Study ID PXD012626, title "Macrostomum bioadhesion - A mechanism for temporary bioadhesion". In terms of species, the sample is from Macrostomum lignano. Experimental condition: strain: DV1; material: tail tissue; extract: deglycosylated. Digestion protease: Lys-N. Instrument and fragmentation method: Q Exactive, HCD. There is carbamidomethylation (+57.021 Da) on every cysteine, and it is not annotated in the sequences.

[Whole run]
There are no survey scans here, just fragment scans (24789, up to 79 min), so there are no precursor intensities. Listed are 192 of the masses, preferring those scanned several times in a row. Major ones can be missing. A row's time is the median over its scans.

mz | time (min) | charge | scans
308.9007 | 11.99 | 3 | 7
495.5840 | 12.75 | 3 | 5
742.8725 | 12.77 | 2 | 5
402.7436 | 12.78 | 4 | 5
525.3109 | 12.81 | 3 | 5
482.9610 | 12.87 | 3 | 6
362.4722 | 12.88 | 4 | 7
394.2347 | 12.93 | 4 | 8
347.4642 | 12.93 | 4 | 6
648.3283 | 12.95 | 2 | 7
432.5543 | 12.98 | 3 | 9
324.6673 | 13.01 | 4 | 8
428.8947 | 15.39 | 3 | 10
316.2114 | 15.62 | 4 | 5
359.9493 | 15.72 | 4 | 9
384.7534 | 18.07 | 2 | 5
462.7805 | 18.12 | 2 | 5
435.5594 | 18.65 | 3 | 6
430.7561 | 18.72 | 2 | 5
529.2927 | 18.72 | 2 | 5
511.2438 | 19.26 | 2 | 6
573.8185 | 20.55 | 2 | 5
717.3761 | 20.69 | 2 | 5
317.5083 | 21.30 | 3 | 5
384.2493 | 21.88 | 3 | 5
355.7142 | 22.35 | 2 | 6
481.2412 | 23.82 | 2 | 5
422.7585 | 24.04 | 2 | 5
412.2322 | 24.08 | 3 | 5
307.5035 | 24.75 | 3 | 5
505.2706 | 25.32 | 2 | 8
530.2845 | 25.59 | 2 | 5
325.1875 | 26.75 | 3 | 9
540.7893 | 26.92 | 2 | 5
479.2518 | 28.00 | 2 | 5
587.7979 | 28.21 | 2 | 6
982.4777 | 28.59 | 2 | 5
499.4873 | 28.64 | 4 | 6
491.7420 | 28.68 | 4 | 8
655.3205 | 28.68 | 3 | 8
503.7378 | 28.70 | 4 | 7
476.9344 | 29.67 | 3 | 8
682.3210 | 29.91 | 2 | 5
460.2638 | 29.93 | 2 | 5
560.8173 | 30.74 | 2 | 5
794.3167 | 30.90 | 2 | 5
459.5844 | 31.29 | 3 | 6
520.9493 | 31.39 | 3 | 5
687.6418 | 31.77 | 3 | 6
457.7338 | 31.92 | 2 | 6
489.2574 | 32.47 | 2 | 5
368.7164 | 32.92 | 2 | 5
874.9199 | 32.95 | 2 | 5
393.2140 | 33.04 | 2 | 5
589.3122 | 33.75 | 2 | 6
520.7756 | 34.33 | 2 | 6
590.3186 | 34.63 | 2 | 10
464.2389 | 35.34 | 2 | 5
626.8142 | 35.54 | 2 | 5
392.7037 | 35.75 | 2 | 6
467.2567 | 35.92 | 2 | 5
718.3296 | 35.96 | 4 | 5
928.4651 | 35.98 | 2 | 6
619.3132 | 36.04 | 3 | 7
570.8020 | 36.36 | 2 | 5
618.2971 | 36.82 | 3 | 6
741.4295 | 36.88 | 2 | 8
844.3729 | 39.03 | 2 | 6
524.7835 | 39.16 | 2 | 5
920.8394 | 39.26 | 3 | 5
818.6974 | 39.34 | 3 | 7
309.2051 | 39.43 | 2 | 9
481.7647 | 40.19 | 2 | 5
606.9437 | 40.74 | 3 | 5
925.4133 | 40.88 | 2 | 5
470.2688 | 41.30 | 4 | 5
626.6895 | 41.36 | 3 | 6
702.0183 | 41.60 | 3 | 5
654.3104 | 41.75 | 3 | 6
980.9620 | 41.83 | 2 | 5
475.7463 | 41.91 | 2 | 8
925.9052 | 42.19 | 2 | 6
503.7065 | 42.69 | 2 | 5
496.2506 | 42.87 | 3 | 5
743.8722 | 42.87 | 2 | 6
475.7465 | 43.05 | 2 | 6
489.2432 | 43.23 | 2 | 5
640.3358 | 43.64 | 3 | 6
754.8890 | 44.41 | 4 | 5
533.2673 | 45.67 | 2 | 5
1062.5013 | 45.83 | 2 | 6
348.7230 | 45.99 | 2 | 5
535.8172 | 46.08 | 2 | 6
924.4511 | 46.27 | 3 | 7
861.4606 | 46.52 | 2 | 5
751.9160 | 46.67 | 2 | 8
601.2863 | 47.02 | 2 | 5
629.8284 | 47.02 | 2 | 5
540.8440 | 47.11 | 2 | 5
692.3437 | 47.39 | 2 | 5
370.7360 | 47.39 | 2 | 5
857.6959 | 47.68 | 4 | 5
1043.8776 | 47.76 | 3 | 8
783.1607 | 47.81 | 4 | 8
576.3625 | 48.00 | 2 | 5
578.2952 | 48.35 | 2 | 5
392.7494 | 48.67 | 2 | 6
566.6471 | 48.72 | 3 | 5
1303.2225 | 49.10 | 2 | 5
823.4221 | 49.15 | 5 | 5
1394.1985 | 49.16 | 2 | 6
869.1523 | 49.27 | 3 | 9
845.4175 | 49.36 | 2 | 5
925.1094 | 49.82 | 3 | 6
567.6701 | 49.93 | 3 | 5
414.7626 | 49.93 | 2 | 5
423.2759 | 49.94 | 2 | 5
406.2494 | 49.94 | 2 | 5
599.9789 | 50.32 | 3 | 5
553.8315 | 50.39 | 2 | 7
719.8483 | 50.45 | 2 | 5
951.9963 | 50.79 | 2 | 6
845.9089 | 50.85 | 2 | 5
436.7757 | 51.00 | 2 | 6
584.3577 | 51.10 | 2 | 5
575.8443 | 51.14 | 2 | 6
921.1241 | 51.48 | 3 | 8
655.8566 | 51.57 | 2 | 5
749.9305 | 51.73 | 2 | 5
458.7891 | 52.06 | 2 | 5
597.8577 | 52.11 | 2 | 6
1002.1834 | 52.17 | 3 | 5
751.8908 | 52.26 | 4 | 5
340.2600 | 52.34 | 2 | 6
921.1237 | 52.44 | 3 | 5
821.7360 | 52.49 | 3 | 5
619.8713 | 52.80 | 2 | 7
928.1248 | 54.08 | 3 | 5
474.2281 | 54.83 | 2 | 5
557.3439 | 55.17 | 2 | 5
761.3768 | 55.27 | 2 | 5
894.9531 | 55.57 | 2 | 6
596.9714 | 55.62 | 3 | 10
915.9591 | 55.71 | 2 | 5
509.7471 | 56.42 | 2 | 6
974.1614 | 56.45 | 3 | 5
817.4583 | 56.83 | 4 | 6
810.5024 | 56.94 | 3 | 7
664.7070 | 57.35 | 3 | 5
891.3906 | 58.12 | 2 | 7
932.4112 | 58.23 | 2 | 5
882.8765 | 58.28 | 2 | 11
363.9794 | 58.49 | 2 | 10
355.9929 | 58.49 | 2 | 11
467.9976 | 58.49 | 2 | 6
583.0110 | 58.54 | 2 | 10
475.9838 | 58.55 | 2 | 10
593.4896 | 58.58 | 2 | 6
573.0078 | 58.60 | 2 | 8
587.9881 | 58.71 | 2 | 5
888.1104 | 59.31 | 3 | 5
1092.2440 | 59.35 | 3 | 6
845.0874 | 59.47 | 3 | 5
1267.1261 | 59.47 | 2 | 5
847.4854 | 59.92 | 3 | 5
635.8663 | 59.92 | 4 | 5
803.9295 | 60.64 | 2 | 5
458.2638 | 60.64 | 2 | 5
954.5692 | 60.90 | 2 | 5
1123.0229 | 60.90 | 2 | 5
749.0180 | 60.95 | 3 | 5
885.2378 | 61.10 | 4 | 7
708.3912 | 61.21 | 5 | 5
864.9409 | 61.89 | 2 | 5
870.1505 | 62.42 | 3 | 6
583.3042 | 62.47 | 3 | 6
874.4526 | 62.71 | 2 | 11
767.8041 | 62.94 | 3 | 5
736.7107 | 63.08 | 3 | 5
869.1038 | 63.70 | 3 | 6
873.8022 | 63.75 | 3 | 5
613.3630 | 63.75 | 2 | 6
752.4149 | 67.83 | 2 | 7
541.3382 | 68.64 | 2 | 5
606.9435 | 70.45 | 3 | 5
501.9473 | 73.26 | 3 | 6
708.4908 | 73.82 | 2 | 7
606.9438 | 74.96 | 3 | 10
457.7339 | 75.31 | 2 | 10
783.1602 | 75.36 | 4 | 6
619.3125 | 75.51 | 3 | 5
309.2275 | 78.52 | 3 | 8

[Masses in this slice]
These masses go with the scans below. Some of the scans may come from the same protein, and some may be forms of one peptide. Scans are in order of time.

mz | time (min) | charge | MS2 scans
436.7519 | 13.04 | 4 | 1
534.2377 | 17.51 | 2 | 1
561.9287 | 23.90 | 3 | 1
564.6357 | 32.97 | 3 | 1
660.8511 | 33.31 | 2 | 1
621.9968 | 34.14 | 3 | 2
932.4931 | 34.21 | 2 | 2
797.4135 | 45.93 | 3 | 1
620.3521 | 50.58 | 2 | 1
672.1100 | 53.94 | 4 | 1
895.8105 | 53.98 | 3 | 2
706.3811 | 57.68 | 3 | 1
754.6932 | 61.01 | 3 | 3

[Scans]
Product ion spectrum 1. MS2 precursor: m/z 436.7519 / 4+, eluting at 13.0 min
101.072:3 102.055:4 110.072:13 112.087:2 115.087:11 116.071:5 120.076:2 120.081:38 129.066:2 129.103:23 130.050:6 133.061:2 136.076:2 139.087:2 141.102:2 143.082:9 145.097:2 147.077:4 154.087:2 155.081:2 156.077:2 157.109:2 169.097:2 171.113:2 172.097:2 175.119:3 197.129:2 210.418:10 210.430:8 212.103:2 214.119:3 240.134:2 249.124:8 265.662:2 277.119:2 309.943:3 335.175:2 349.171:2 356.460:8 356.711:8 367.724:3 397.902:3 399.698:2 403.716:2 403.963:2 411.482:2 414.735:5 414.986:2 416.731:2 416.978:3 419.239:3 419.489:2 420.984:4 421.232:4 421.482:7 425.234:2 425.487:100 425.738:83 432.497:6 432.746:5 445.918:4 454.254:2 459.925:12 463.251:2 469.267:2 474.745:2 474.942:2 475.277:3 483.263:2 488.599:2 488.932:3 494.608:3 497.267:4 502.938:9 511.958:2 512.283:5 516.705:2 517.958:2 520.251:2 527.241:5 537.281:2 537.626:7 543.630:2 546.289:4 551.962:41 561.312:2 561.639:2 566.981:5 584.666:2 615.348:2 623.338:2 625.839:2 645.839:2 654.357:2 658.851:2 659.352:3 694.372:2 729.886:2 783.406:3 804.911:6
What it could be: no reliable match

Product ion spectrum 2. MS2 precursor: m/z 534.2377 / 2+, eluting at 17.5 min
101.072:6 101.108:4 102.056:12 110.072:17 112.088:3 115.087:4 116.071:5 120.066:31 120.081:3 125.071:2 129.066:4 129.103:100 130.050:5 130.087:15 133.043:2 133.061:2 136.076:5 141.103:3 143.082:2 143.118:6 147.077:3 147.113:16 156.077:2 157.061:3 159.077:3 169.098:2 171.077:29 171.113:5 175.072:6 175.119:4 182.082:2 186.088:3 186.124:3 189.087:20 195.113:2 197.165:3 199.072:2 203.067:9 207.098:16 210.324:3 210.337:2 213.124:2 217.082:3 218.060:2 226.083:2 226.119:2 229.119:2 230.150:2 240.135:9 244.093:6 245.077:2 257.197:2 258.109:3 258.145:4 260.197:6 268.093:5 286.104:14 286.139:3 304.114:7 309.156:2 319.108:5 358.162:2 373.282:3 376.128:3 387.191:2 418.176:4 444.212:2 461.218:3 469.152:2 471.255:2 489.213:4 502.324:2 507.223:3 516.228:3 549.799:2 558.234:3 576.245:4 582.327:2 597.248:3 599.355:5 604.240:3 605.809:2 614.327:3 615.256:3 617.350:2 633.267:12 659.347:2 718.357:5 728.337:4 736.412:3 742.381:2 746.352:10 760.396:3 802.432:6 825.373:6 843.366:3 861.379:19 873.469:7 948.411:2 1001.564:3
What it could be:
  KECGTGLDST: 99%
From: Uncharacterized protein (BOX15_Mlig014215g1, A0A267EQK6)
Labelled peaks:
120.066  y1
207.098  y2
258.145  b2
418.176  b3
576.245  b5
633.267  b6
746.352  b7
861.379  b8
948.411  b9
102.056  y1-H2O
189.087  y2-H2O
304.114  y3-H2O
240.135  b2-H2O
558.234  b5-H2O
615.256  b6-H2O
728.337  b7-H2O
843.366  b8-H2O
101.108  a1
230.150  a2
718.357  a7
286.139  internal GLD
319.108  internal CGT
376.128  internal CGTG
387.191  internal TGLD
133.043  imm C(cam)

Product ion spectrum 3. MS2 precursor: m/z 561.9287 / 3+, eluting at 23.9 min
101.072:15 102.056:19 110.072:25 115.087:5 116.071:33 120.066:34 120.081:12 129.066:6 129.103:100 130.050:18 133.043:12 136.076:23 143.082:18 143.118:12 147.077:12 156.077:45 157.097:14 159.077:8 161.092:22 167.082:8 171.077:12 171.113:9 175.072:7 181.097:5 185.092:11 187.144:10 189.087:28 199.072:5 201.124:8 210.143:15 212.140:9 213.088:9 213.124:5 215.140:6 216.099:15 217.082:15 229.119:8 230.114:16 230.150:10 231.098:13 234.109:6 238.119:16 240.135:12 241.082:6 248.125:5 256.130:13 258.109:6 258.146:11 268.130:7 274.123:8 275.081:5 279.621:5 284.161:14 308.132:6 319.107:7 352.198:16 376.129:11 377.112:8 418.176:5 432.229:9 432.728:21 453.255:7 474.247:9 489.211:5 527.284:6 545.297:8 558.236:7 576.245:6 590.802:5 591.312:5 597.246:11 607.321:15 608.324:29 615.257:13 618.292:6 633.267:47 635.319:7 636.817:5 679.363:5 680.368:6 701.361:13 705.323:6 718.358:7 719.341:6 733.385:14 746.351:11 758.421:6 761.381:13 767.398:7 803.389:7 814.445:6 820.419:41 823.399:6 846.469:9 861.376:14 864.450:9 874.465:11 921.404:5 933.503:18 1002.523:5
Against scan 2, the neutral mass is about 616.30 Da heavier. The peaks in common include scan 2's b2, b3, b5, b6, b7, b8 and y1. Shifted by that mass: that scan's y2 to 823.399 (y7 here).
What it could be:
  KECGTGLDSTKLCNT: 99%
From: Uncharacterized protein (BOX15_Mlig014215g1, A0A267EQK6)
Labelled peaks:
120.066  y1
234.109  y2
635.319  y5
823.399  y7
258.146  b2
418.176  b3
576.245  b5
633.267  b6
746.351  b7
861.376  b8
102.056  y1-H2O
216.099  y2-H2O
217.082  y2-NH3
376.129  y3-H2O
377.112  y3-NH3
489.211  y4-H2O
618.292  y5-NH3
718.358  y6-H2O
719.341  y6-NH3
921.404  y8-NH3
240.135  b2-H2O
558.236  b5-H2O
279.621  b5-H2O++
615.257  b6-H2O
308.132  b6-H2O++
636.817  b12-H2O++
230.150  a2
319.107  internal CGT
133.043  imm C(cam)

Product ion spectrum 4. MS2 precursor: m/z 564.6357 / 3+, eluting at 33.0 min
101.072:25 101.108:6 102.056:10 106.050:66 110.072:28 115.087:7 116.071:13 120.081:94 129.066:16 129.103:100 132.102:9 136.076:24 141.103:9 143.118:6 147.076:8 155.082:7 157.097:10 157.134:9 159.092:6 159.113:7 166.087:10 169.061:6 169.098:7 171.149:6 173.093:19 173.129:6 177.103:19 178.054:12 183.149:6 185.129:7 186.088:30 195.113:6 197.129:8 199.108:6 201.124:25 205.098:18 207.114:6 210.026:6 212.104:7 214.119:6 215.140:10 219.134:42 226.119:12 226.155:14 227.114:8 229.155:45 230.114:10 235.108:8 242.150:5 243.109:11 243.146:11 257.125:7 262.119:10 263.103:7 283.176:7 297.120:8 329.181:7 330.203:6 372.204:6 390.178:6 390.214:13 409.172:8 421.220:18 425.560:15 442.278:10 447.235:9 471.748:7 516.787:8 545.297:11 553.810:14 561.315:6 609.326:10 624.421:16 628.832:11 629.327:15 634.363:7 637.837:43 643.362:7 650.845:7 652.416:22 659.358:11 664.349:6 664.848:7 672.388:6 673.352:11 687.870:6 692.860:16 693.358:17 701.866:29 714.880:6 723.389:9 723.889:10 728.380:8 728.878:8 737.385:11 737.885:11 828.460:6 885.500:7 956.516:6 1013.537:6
What it could be:
  KNFGPKGVGFGQGAGALS: 99%
From: Uncharacterized protein (BOX15_Mlig014215g1, A0A267EQK6)
Labelled peaks:
106.050  y1
219.134  y2
243.146  b2
390.214  b3
447.235  b4
672.388  b6
885.500  b9
516.787  b10++
545.297  b11++
609.326  b12++
637.837  b13++
673.352  b14++
701.866  b15++
737.385  b16++
201.124  y2-H2O
329.181  y4-H2O
226.119  b2-NH3
372.204  b3-H2O
628.832  b13-H2O++
629.327  b13-NH3++
664.349  b14-H2O++
664.848  b14-NH3++
692.860  b15-H2O++
693.358  b15-NH3++
728.380  b16-H2O++
728.878  b16-NH3++
101.108  a1
186.088  internal GAG
214.119  internal GVG
242.150  internal GAL
243.109  internal GQG
257.125  internal QGA
262.119  internal GFG
283.176  internal GPK
390.178  internal GFGQ
101.072  imm Q
120.081  imm F
737.885  b16++ isotope

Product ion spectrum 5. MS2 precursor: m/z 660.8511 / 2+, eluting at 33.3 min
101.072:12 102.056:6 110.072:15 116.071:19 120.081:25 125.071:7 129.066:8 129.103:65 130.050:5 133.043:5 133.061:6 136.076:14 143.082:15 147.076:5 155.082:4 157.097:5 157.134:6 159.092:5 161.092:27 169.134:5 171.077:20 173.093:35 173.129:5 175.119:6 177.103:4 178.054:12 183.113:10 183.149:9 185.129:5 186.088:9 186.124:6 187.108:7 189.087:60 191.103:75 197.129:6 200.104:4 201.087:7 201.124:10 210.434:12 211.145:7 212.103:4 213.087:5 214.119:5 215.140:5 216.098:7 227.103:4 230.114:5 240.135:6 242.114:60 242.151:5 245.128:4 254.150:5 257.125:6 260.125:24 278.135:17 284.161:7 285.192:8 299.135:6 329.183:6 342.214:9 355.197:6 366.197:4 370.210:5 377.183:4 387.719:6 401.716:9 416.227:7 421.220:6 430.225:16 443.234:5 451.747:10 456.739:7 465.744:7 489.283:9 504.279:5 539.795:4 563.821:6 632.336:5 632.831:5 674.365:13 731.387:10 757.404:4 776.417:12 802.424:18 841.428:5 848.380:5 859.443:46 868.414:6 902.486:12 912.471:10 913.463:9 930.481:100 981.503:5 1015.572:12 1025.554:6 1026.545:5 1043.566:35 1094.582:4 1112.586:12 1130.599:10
What it could be:
  KGVGFGQGAGALSTA: 99%
From: Uncharacterized protein (BOX15_Mlig014215g1, A0A267EQK6)
Labelled peaks:
191.103  y2
278.135  y3
186.124  b2
285.192  b3
342.214  b4
489.283  b5
674.365  b7
731.387  b8
366.197  b8++
802.424  b9
401.716  b9++
859.443  b10
430.225  b10++
930.481  b11
465.744  b11++
1043.566  b12
1130.599  b13
173.093  y2-H2O
260.125  y3-H2O
841.428  b10-H2O
421.220  b10-H2O++
912.471  b11-H2O
913.463  b11-NH3
456.739  b11-H2O++
1025.554  b12-H2O
1026.545  b12-NH3
1112.586  b13-H2O
902.486  a11
1015.572  a12
129.066  internal GA
129.103  internal GV-CO
157.097  internal GV
157.134  internal AL-CO
161.092  internal ST-CO
171.077  internal ST-H2O
173.129  internal LS-CO
183.113  internal LS-H2O
185.129  internal AL
186.088  internal GQ
189.087  internal ST
200.104  internal AGA
201.124  internal LS
214.119  internal GVG
242.151  internal GAL
257.125  internal QGA
329.183  internal GALS
101.072  imm Q
120.081  imm F

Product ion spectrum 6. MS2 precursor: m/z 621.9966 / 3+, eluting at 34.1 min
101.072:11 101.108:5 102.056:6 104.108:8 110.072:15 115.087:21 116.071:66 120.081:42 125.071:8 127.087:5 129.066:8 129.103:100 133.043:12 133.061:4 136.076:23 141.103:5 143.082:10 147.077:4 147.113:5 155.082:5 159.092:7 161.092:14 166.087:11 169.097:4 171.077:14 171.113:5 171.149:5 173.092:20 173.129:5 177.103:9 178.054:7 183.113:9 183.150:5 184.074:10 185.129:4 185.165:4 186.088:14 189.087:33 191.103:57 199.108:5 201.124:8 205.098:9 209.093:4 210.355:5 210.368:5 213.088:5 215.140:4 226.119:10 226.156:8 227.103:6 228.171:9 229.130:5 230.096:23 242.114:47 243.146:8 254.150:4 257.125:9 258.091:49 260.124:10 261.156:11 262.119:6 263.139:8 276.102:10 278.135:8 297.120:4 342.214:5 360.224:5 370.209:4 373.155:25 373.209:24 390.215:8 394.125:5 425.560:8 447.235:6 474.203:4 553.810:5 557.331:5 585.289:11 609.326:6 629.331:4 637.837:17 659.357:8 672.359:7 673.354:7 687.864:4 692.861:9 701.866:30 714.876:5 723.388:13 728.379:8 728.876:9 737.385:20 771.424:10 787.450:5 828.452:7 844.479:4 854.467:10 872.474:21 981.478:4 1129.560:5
Relative to scan 4, this peptide measures about 172.08 Da heavier. Shared peaks include that scan's b2, b3, b4, b12++, b13++, b14++, b15++ and b16++. Moved by the same mass: that scan's y1 to 278.135 (y3 here).
What it could be:
  KNFGPKGVGFGQGAGALSTA: 99%
From: Uncharacterized protein (BOX15_Mlig014215g1, A0A267EQK6)
Labelled peaks:
191.103  y2
278.135  y3
243.146  b2
390.215  b3
447.235  b4
609.326  b12++
637.837  b13++
673.354  b14++
701.866  b15++
737.385  b16++
173.092  y2-H2O
260.124  y3-H2O
373.209  y4-H2O
629.331  y8-H2O
226.119  b2-NH3
692.861  b15-H2O++
728.379  b16-H2O++
728.876  b16-NH3++
101.108  a1
186.088  internal GAG
257.125  internal QGA
262.119  internal GFG
342.214  internal KGVG
101.072  imm Q
120.081  imm F
Likely interfering peptide: KIDSLDVTPCP/2 at m/z 622.82, with y1 116.071, y2 276.102, y3 373.155, y4 474.203, b5 557.331, b6 672.359, b7 771.424, b8 872.474, b10 1129.560

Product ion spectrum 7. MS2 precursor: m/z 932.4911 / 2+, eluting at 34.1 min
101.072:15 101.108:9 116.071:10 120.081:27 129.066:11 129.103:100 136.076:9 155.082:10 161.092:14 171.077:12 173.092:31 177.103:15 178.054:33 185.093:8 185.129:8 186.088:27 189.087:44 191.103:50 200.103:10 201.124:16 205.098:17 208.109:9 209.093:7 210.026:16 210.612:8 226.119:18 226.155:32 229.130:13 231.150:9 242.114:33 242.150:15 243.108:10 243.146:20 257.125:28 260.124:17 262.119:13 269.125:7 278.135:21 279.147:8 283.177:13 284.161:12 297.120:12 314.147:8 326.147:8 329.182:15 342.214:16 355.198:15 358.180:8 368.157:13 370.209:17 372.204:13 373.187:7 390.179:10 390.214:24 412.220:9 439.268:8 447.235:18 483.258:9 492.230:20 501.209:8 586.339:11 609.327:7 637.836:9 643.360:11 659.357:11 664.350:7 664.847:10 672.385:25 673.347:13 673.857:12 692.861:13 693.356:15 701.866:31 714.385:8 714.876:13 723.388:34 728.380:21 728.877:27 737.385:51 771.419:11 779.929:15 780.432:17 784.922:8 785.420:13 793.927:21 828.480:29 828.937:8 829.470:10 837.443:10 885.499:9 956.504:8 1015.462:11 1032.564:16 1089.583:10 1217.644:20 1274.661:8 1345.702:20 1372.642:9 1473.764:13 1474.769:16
Same neutral mass as scan 6, in a different charge state and at about the same time. The peaks in common include scan 6's b3, b4, b12++, b13++, b15++, b16++, y2 and y3.
What it could be:
  KNFGPKGVGFGQGAGALSTA: 99%
From: Uncharacterized protein (BOX15_Mlig014215g1, A0A267EQK6)
Labelled peaks:
191.103  y2
278.135  y3
1474.769  y17
243.146  b2
390.214  b3
447.235  b4
672.385  b6
828.480  b8
885.499  b9
1032.564  b10
1089.583  b11
1217.644  b12
609.327  b12++
1274.661  b13
637.836  b13++
1345.702  b14
701.866  b15++
1473.764  b16
737.385  b16++
793.927  b17++
837.443  b18++
173.092  y2-H2O
260.124  y3-H2O
226.119  b2-NH3
372.204  b3-H2O
373.187  b3-NH3
664.350  b14-H2O++
664.847  b14-NH3++
692.861  b15-H2O++
693.356  b15-NH3++
728.380  b16-H2O++
728.877  b16-NH3++
784.922  b17-H2O++
785.420  b17-NH3++
828.937  b18-NH3++
101.108  a1
129.066  internal GA
155.082  internal GP
161.092  internal ST-CO
171.077  internal ST-H2O
177.103  internal FG-CO
185.129  internal AL
186.088  internal GQ
189.087  internal ST
200.103  internal AGA
201.124  internal LS
205.098  internal FG
226.155  internal PK
242.150  internal GAL
243.108  internal GQG
257.125  internal QGA
262.119  internal NF
283.177  internal GPK
314.147  internal GQGA
329.182  internal GALS
342.214  internal KGVG
390.179  internal GFGQ
439.268  internal PKGVG
586.339  internal PKGVGF
101.072  imm Q
120.081  imm F

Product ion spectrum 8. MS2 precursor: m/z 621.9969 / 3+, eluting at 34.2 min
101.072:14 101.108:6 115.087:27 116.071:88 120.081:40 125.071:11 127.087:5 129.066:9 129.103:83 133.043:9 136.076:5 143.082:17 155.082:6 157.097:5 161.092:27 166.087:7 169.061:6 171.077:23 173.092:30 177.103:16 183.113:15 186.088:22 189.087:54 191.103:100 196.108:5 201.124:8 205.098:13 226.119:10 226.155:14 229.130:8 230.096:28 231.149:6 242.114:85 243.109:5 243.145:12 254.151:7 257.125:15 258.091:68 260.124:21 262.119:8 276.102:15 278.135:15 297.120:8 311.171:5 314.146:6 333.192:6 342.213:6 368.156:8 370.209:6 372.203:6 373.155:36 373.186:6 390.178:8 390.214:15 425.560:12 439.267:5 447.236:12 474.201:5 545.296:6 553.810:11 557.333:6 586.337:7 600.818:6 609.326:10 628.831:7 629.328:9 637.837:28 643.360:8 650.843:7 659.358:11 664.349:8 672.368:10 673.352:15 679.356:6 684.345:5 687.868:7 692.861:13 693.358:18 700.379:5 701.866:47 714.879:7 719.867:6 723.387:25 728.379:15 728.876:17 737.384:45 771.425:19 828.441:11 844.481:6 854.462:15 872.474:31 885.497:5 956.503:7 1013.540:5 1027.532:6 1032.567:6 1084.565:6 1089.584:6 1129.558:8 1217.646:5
The same precursor as scan 6 and at about the same time. Shared peaks include scan 6's b4, b12++, b13++, b14++, b15++, b16++, y2 and y3.
What it could be:
  KNFGPKGVGFGQGAGALSTA: 99%
From: Uncharacterized protein (BOX15_Mlig014215g1, A0A267EQK6)
Labelled peaks:
191.103  y2
278.135  y3
243.145  b2
390.214  b3
447.236  b4
885.497  b9
1032.567  b10
1089.584  b11
545.296  b11++
1217.646  b12
609.326  b12++
637.837  b13++
673.352  b14++
701.866  b15++
737.384  b16++
173.092  y2-H2O
260.124  y3-H2O
629.328  y8-H2O
226.119  b2-NH3
372.203  b3-H2O
373.186  b3-NH3
600.818  b12-NH3++
628.831  b13-H2O++
664.349  b14-H2O++
692.861  b15-H2O++
693.358  b15-NH3++
728.379  b16-H2O++
728.876  b16-NH3++
828.441  b18-H2O++
101.108  a1
186.088  internal GAG
243.109  internal GQG
257.125  internal QGA
262.119  internal GFG
314.146  internal GQGA
342.213  internal KGVG
390.178  internal GFGQ
439.267  internal PKGVG
586.337  internal PKGVGF
101.072  imm Q
120.081  imm F
Likely interfering peptide: KIDSLDVTPCP/2 at m/z 622.82, with y1 116.071, y2 276.102, y3 373.155, y4 474.201, b5 557.333, b7 771.425, b8 872.474, b10 1129.558

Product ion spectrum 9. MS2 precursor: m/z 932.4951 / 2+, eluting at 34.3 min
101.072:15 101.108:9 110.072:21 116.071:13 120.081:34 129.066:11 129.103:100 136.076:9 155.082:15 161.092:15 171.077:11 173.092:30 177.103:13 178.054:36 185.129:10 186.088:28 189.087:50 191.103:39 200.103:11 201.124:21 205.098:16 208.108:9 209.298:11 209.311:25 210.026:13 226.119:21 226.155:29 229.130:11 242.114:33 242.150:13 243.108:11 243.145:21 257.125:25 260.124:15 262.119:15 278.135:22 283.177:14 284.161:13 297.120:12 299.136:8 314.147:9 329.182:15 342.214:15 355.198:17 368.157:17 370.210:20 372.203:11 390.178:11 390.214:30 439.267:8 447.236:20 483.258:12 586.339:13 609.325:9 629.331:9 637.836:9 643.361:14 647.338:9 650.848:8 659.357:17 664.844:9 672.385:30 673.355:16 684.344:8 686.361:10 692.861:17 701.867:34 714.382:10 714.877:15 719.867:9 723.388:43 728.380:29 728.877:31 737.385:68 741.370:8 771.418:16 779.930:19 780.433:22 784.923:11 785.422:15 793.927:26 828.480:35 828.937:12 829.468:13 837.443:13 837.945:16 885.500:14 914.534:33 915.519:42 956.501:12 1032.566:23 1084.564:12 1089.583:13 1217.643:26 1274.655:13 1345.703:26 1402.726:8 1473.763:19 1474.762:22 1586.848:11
The same neutral mass as scan 8, in a different charge state and at about the same time. Shared peaks include scan 8's b12, b12++, b13++, b14++, b15++, b16++, y2 and y3.
What it could be:
  KNFGPKGVGFGQGAGALSTA: 99%
From: Uncharacterized protein (BOX15_Mlig014215g1, A0A267EQK6)
Labelled peaks:
191.103  y2
278.135  y3
647.338  y8
1474.762  y17
243.145  b2
390.214  b3
447.236  b4
672.385  b6
828.480  b8
885.500  b9
1032.566  b10
1089.583  b11
1217.643  b12
609.325  b12++
1274.655  b13
637.836  b13++
1345.703  b14
673.355  b14++
1402.726  b15
701.867  b15++
1473.763  b16
737.385  b16++
1586.848  b17
793.927  b17++
837.443  b18++
173.092  y2-H2O
260.124  y3-H2O
629.331  y8-H2O
226.119  b2-NH3
372.203  b3-H2O
664.844  b14-NH3++
692.861  b15-H2O++
728.380  b16-H2O++
728.877  b16-NH3++
784.923  b17-H2O++
828.937  b18-NH3++
101.108  a1
129.066  internal GA
155.082  internal GP
161.092  internal ST-CO
171.077  internal ST-H2O
177.103  internal FG-CO
185.129  internal AL
186.088  internal GQ
189.087  internal ST
200.103  internal AGA
201.124  internal LS
205.098  internal FG
226.155  internal PK
242.150  internal GAL
243.108  internal GQG
257.125  internal QGA
262.119  internal NF
283.177  internal GPK
314.147  internal GQGA
329.182  internal GALS
342.214  internal KGVG
390.178  internal GFGQ
439.267  internal PKGVG
586.339  internal PKGVGF
101.072  imm Q
120.081  imm F
785.422  b17-H2O++ isotope
837.945  b18++ isotope

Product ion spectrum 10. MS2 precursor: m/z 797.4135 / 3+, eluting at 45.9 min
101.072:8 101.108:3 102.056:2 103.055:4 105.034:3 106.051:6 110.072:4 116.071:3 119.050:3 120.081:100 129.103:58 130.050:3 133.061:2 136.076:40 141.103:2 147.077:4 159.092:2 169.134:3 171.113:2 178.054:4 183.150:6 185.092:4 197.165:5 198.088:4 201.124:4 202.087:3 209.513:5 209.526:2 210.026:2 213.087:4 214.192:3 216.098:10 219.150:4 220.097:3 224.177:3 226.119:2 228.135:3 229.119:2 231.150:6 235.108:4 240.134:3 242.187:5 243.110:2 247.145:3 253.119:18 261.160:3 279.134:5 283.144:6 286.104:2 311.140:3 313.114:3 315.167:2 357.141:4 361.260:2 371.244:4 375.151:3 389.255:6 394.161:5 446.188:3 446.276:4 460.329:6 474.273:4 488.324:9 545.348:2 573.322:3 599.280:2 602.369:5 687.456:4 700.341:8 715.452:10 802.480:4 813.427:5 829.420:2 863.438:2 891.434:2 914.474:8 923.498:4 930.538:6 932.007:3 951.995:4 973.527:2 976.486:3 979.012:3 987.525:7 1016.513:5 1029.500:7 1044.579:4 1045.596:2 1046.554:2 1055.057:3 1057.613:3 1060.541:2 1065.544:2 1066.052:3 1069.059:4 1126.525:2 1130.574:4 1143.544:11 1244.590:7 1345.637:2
What it could be:
  KIFVGGLSQNTTNDTLRQYFS via the M+1 peak: 99%
From: RRM domain-containing protein (A0A1I8JHD9)
Labelled peaks:
106.051  y1
253.119  y2
700.341  y5
813.427  y6
914.474  y7
1029.500  y8
1143.544  y9
1244.590  y10
1345.637  y11
242.187  b2
389.255  b3
488.324  b4
545.348  b5
602.369  b6
715.452  b7
802.480  b8
930.538  b9
1044.579  b10
573.322  b11++
923.498  b17++
987.525  b18++
1069.059  b19++
235.108  y2-H2O
1126.525  y9-NH3
224.177  b2-H2O
371.244  b3-H2O
979.012  b18-NH3++
1060.541  b19-NH3++
101.108  a1
214.192  a2
361.260  a3
460.329  a4
687.456  a7
171.113  internal GL
198.088  internal SQ-H2O
201.124  internal LS
216.098  internal SQ
219.150  internal FV-CO
228.135  internal GGL
243.110  internal QN
247.145  internal FV
261.160  internal IF
283.144  internal YF-CO
311.140  internal YF
315.167  internal GGLS
101.072  imm Q
120.081  imm F
136.076  imm Y

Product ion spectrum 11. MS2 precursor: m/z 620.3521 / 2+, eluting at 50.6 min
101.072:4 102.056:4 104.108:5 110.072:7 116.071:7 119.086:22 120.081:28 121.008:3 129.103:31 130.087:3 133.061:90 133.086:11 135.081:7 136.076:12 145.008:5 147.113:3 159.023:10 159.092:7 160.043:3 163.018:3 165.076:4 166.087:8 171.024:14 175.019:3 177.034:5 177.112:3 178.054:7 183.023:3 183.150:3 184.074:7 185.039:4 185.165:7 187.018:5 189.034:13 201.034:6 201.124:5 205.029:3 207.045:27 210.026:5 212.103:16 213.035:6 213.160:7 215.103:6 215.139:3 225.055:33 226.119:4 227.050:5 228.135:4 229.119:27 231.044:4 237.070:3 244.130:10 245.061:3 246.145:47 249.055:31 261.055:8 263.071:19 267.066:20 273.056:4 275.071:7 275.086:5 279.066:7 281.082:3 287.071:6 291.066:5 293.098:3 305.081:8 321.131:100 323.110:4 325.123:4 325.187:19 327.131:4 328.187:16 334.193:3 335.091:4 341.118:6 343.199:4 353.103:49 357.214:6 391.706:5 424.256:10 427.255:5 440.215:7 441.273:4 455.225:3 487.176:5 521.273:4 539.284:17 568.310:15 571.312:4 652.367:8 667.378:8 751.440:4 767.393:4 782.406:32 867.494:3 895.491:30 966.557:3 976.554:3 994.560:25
What it could be:
  KDPNIVDLVLN: 99%
From: RRM domain-containing protein (A0A1I8JHD9)
Labelled peaks:
133.061  y1
246.145  y2
244.130  b2
455.225  b4
568.310  b5
667.378  b6
334.193  b6++
782.406  b7
391.706  b7++
895.491  b8
994.560  b9
228.135  y2-H2O
229.119  y2-NH3
328.187  y3-NH3
441.273  y4-NH3
226.119  b2-H2O
325.187  b6-H2O++
976.554  b9-H2O
867.494  a8
966.557  a9
327.131  internal DPN
424.256  internal PNIV
427.255  internal VDLV
440.215  internal DPNI
539.284  internal PNIVD
652.367  internal PNIVDL

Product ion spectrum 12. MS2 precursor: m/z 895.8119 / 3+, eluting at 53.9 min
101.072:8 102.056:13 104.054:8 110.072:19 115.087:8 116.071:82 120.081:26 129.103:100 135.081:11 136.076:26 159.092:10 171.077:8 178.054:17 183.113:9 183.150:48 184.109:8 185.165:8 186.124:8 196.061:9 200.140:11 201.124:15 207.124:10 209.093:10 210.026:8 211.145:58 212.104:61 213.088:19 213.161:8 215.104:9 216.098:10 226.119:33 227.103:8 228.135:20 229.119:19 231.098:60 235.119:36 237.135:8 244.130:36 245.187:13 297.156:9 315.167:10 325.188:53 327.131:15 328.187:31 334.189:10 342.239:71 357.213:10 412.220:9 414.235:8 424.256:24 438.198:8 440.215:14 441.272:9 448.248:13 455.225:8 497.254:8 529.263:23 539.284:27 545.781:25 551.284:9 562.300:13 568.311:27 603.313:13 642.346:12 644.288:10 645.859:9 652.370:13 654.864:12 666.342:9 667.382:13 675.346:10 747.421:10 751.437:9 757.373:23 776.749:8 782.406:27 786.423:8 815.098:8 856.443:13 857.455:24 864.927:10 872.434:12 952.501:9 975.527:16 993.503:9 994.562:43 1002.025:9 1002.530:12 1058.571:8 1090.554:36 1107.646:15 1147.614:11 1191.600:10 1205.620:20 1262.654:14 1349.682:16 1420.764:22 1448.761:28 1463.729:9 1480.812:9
Against scan 11, this peptide measures about 1445.72 Da heavier. The peaks in common include scan 11's b2, b4, b5, b6, b6++, b7 and b9.
What it could be:
  KDPNIVDLVLNSATPHVIDGKEVDP: 99%
From: RRM domain-containing protein (A0A1I8JHD9)
Labelled peaks:
116.071  y1
231.098  y2
872.434  y8
1205.620  y11
603.313  y11++
952.501  y18++
244.130  b2
455.225  b4
568.311  b5
667.382  b6
334.189  b6++
782.406  b7
448.248  b8++
994.562  b9
1107.646  b10
654.864  b12++
1480.812  b14
213.088  y2-H2O
1090.554  y10-H2O
545.781  y10-H2O++
226.119  b2-H2O
227.103  b2-NH3
438.198  b4-NH3
551.284  b5-NH3
325.188  b6-H2O++
645.859  b12-H2O++
297.156  internal LNS-H2O
315.167  internal LNS
327.131  internal DPN
328.187  internal IVD
357.213  internal KEV
414.235  internal VLNS
424.256  internal PNIV
440.215  internal DPNI
441.272  internal IVDL
539.284  internal PNIVD
562.300  internal PHVID
652.370  internal PNIVDL
102.056  imm E
110.072  imm H

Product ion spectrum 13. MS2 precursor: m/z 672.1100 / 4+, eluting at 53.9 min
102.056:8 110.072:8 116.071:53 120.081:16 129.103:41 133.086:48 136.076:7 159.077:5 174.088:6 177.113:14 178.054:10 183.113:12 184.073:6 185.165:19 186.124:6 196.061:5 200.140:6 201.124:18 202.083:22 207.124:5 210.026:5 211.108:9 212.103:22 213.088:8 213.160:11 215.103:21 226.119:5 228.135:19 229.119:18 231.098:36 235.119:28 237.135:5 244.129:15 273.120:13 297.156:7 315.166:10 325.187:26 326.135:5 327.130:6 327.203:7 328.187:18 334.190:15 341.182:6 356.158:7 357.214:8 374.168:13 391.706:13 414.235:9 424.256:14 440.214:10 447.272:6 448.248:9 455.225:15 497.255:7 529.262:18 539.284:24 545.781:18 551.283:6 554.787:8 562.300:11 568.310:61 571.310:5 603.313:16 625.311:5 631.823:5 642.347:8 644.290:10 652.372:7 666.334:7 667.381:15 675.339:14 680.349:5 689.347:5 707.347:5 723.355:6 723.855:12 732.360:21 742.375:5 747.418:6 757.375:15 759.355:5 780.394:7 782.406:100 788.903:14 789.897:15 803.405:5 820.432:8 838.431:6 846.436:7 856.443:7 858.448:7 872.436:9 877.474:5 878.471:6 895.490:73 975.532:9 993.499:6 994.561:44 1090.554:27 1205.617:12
Same neutral mass as scan 12, in a different charge state and at about the same time. Recurring here: that scan's b7, b8++, b9, y1, y2, y8, y11 and y11++.
What it could be:
  KDPNIVDLVLNSATPHVIDGKEVDP: 99%
From: RRM domain-containing protein (A0A1I8JHD9)
Labelled peaks:
116.071  y1
231.098  y2
759.355  y7
872.436  y8
554.787  y10++
1205.617  y11
603.313  y11++
789.897  y15++
846.436  y16++
244.129  b2
341.182  b3
455.225  b4
568.310  b5
667.381  b6
334.190  b6++
782.406  b7
391.706  b7++
895.490  b8
448.248  b8++
994.561  b9
213.088  y2-H2O
1090.554  y10-H2O
545.781  y10-H2O++
680.349  y13-H2O++
226.119  b2-H2O
551.283  b5-NH3
325.187  b6-H2O++
877.474  b8-H2O
878.471  b8-NH3
159.077  internal SA
174.088  internal NS-CO
184.073  internal NS-H2O
185.165  internal IV-CO
186.124  internal GK
200.140  internal NI-CO
201.124  internal DL-CO
202.083  internal NS
207.124  internal PH-CO
212.103  internal PN
213.160  internal IV
215.103  internal VD
228.135  internal NI
229.119  internal DL
235.119  internal PH
237.135  internal HV
273.120  internal NSA
297.156  internal LNS-H2O
315.166  internal LNS
327.130  internal DPN
327.203  internal NIV
328.187  internal IVD
357.214  internal KEV
374.168  internal NSAT
414.235  internal VLNS
424.256  internal PNIV
440.214  internal DPNI
447.272  internal PHVI
539.284  internal PNIVD
562.300  internal PHVID
652.372  internal PNIVDL
102.056  imm E
110.072  imm H

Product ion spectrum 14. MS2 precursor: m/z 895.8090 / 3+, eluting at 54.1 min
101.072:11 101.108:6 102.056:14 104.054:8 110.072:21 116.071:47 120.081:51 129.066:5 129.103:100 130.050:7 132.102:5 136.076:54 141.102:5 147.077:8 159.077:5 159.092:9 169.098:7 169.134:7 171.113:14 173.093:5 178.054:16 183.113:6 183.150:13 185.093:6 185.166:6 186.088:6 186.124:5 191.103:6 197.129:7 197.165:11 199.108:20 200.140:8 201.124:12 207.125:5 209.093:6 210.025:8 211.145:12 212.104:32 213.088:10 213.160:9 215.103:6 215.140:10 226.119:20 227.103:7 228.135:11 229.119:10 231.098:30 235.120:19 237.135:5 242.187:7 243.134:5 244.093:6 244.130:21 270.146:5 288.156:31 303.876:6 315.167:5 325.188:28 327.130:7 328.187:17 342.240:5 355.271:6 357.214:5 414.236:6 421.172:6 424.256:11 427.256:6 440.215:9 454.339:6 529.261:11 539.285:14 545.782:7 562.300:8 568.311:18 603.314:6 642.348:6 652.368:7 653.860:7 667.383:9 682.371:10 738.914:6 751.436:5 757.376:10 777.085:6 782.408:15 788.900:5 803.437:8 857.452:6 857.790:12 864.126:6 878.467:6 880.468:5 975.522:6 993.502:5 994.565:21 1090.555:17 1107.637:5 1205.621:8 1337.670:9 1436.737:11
The same neutral mass as scan 13, at another charge and at about the same time. Recurring here: scan 13's b5, b6, b7, b9, y1, y2, y11 and y11++.
What it could be:
  KDPNIVDLVLNSATPHVIDGKEVDP: 90%
From: RRM domain-containing protein (A0A1I8JHD9)
Labelled peaks:
116.071  y1
231.098  y2
1205.621  y11
603.314  y11++
244.130  b2
568.311  b5
667.383  b6
782.408  b7
994.565  b9
1107.637  b10
213.088  y2-H2O
1090.555  y10-H2O
545.782  y10-H2O++
226.119  b2-H2O
227.103  b2-NH3
325.188  b6-H2O++
878.467  b8-NH3
101.108  a1
270.146  internal ATP
315.167  internal LNS
327.130  internal DPN
328.187  internal IVD
357.214  internal KEV
414.236  internal VLNS
424.256  internal PNIV
427.256  internal VDLV
440.215  internal DPNI
539.285  internal PNIVD
562.300  internal PHVID
652.368  internal PNIVDL
102.056  imm E
110.072  imm H

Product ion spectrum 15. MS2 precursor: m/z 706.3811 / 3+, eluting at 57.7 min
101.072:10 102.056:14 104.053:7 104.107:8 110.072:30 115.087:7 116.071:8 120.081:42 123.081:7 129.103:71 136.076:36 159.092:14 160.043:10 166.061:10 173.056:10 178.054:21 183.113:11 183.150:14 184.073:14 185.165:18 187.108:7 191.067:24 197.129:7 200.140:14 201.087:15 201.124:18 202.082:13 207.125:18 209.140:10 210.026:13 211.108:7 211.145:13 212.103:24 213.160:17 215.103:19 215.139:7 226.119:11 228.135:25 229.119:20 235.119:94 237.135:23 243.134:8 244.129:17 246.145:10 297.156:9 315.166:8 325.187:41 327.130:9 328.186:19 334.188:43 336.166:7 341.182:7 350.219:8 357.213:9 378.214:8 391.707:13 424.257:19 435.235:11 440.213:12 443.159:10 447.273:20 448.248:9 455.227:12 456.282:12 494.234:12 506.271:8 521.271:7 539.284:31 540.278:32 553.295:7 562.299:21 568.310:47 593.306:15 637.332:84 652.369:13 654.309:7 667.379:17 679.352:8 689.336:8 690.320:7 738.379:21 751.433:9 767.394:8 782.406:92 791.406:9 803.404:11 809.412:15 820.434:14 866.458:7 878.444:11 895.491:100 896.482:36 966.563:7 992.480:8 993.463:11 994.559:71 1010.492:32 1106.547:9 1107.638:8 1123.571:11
Compared with scan 14, this peptide measures about 568.28 Da lighter. Recurring here: that scan's b2, b5, b6, b7, b9 and b10. Moved by the same mass: scan 14's y11 to 637.332 (y6 here).
What it could be:
  KDPNIVDLVLNSATPHVIDG: 99%
From: RRM domain-containing protein (A0A1I8JHD9)
Labelled peaks:
191.067  y2
540.278  y5
637.332  y6
738.379  y7
809.412  y8
1010.492  y10
1123.571  y11
244.129  b2
341.182  b3
455.227  b4
568.310  b5
667.379  b6
782.406  b7
391.707  b7++
895.491  b8
448.248  b8++
994.559  b9
1107.638  b10
173.056  y2-H2O
791.406  y8-H2O
878.444  y9-H2O
992.480  y10-H2O
993.463  y10-NH3
1106.547  y11-NH3
226.119  b2-H2O
325.187  b6-H2O++
966.563  a9
184.073  internal NS-H2O
185.165  internal IV-CO
187.108  internal VD-CO
200.140  internal NI-CO
201.124  internal DL-CO
202.082  internal NS
207.125  internal PH-CO
209.140  internal HV-CO
212.103  internal PN
213.160  internal IV
215.103  internal VD
228.135  internal NI
229.119  internal DL
235.119  internal PH
237.135  internal HV
297.156  internal LNS-H2O
315.166  internal LNS
327.130  internal DPN
328.186  internal IVD
334.188  internal PHV
336.166  internal TPH
350.219  internal HVI
424.257  internal PNIV
435.235  internal TPHV
440.213  internal DPNI
447.273  internal PHVI
539.284  internal PNIVD
562.299  internal PHVID
652.369  internal PNIVDL
110.072  imm H

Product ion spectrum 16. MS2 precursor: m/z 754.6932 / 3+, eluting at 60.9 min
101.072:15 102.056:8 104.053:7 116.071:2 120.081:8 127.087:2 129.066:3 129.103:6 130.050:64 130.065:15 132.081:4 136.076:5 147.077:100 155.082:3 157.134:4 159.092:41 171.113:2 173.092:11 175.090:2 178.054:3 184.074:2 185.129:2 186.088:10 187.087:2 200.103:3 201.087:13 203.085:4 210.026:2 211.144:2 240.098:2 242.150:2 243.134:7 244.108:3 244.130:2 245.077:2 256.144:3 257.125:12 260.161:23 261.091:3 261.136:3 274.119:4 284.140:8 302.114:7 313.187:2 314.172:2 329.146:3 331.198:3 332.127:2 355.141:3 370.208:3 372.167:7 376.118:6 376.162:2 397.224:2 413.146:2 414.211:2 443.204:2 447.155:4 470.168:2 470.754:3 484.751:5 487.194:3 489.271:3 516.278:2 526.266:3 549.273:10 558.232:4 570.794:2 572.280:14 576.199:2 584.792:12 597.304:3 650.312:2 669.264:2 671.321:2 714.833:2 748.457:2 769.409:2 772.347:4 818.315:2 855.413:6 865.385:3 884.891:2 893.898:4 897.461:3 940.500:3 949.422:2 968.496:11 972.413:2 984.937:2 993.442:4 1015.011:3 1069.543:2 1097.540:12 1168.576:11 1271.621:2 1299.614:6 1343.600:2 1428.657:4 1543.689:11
What it could be:
  KDGSSAKAEDSSETAAAAPAEAPV via the M+2 peak: 30%
  other: 70%
From: Uncharacterized protein (BOX15_Mlig024615g1, A0A267GS92), if the peptide is right
Labelled peaks:
968.496  y11
1097.540  y12
1271.621  y14
244.130  b2
972.413  b10-NH3
102.056  imm E

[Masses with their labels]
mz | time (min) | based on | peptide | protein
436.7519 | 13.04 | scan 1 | unknown | -
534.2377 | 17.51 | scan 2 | KECGTGLDST | Uncharacterized protein (A0A267EQK6)
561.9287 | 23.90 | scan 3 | KECGTGLDSTKLCNT | Uncharacterized protein (A0A267EQK6)
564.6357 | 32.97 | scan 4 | KNFGPKGVGFGQGAGALS | Uncharacterized protein (A0A267EQK6)
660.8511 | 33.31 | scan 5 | KGVGFGQGAGALSTA | Uncharacterized protein (A0A267EQK6)
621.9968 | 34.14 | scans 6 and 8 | KNFGPKGVGFGQGAGALSTA | Uncharacterized protein (A0A267EQK6)
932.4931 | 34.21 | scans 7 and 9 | KNFGPKGVGFGQGAGALSTA | Uncharacterized protein (A0A267EQK6)
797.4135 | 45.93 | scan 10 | KIFVGGLSQNTTNDTLRQYFS via the M+1 peak | RRM domain-containing protein (A0A1I8JHD9)
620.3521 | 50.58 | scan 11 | KDPNIVDLVLN | RRM domain-containing protein (A0A1I8JHD9)
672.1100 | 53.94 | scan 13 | KDPNIVDLVLNSATPHVIDGKEVDP | RRM domain-containing protein (A0A1I8JHD9)
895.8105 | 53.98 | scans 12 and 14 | KDPNIVDLVLNSATPHVIDGKEVDP | RRM domain-containing protein (A0A1I8JHD9)
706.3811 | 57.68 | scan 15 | KDPNIVDLVLNSATPHVIDG | RRM domain-containing protein (A0A1I8JHD9)
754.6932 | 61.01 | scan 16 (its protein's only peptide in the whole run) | KDGSSAKAEDSSETAAAAPAEAPV via the M+2 peak (only a guess) | Uncharacterized protein (A0A267GS92), if the peptide is right (rests on one peptide)

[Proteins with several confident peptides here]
- Scans 2, 3, 4, 5, 6, 7, 8 and 9: 5 peptides of Uncharacterized protein (BOX15_Mlig014215g1, A0A267EQK6). These scans cover residues 148-162 and 174-193 of its 193 residues.
- Scans 10, 11, 12, 13, 14 and 15: 4 peptides of RRM domain-containing protein (A0A1I8JHD9). These scans cover residues 18-38 and 66-90 of its 344 residues.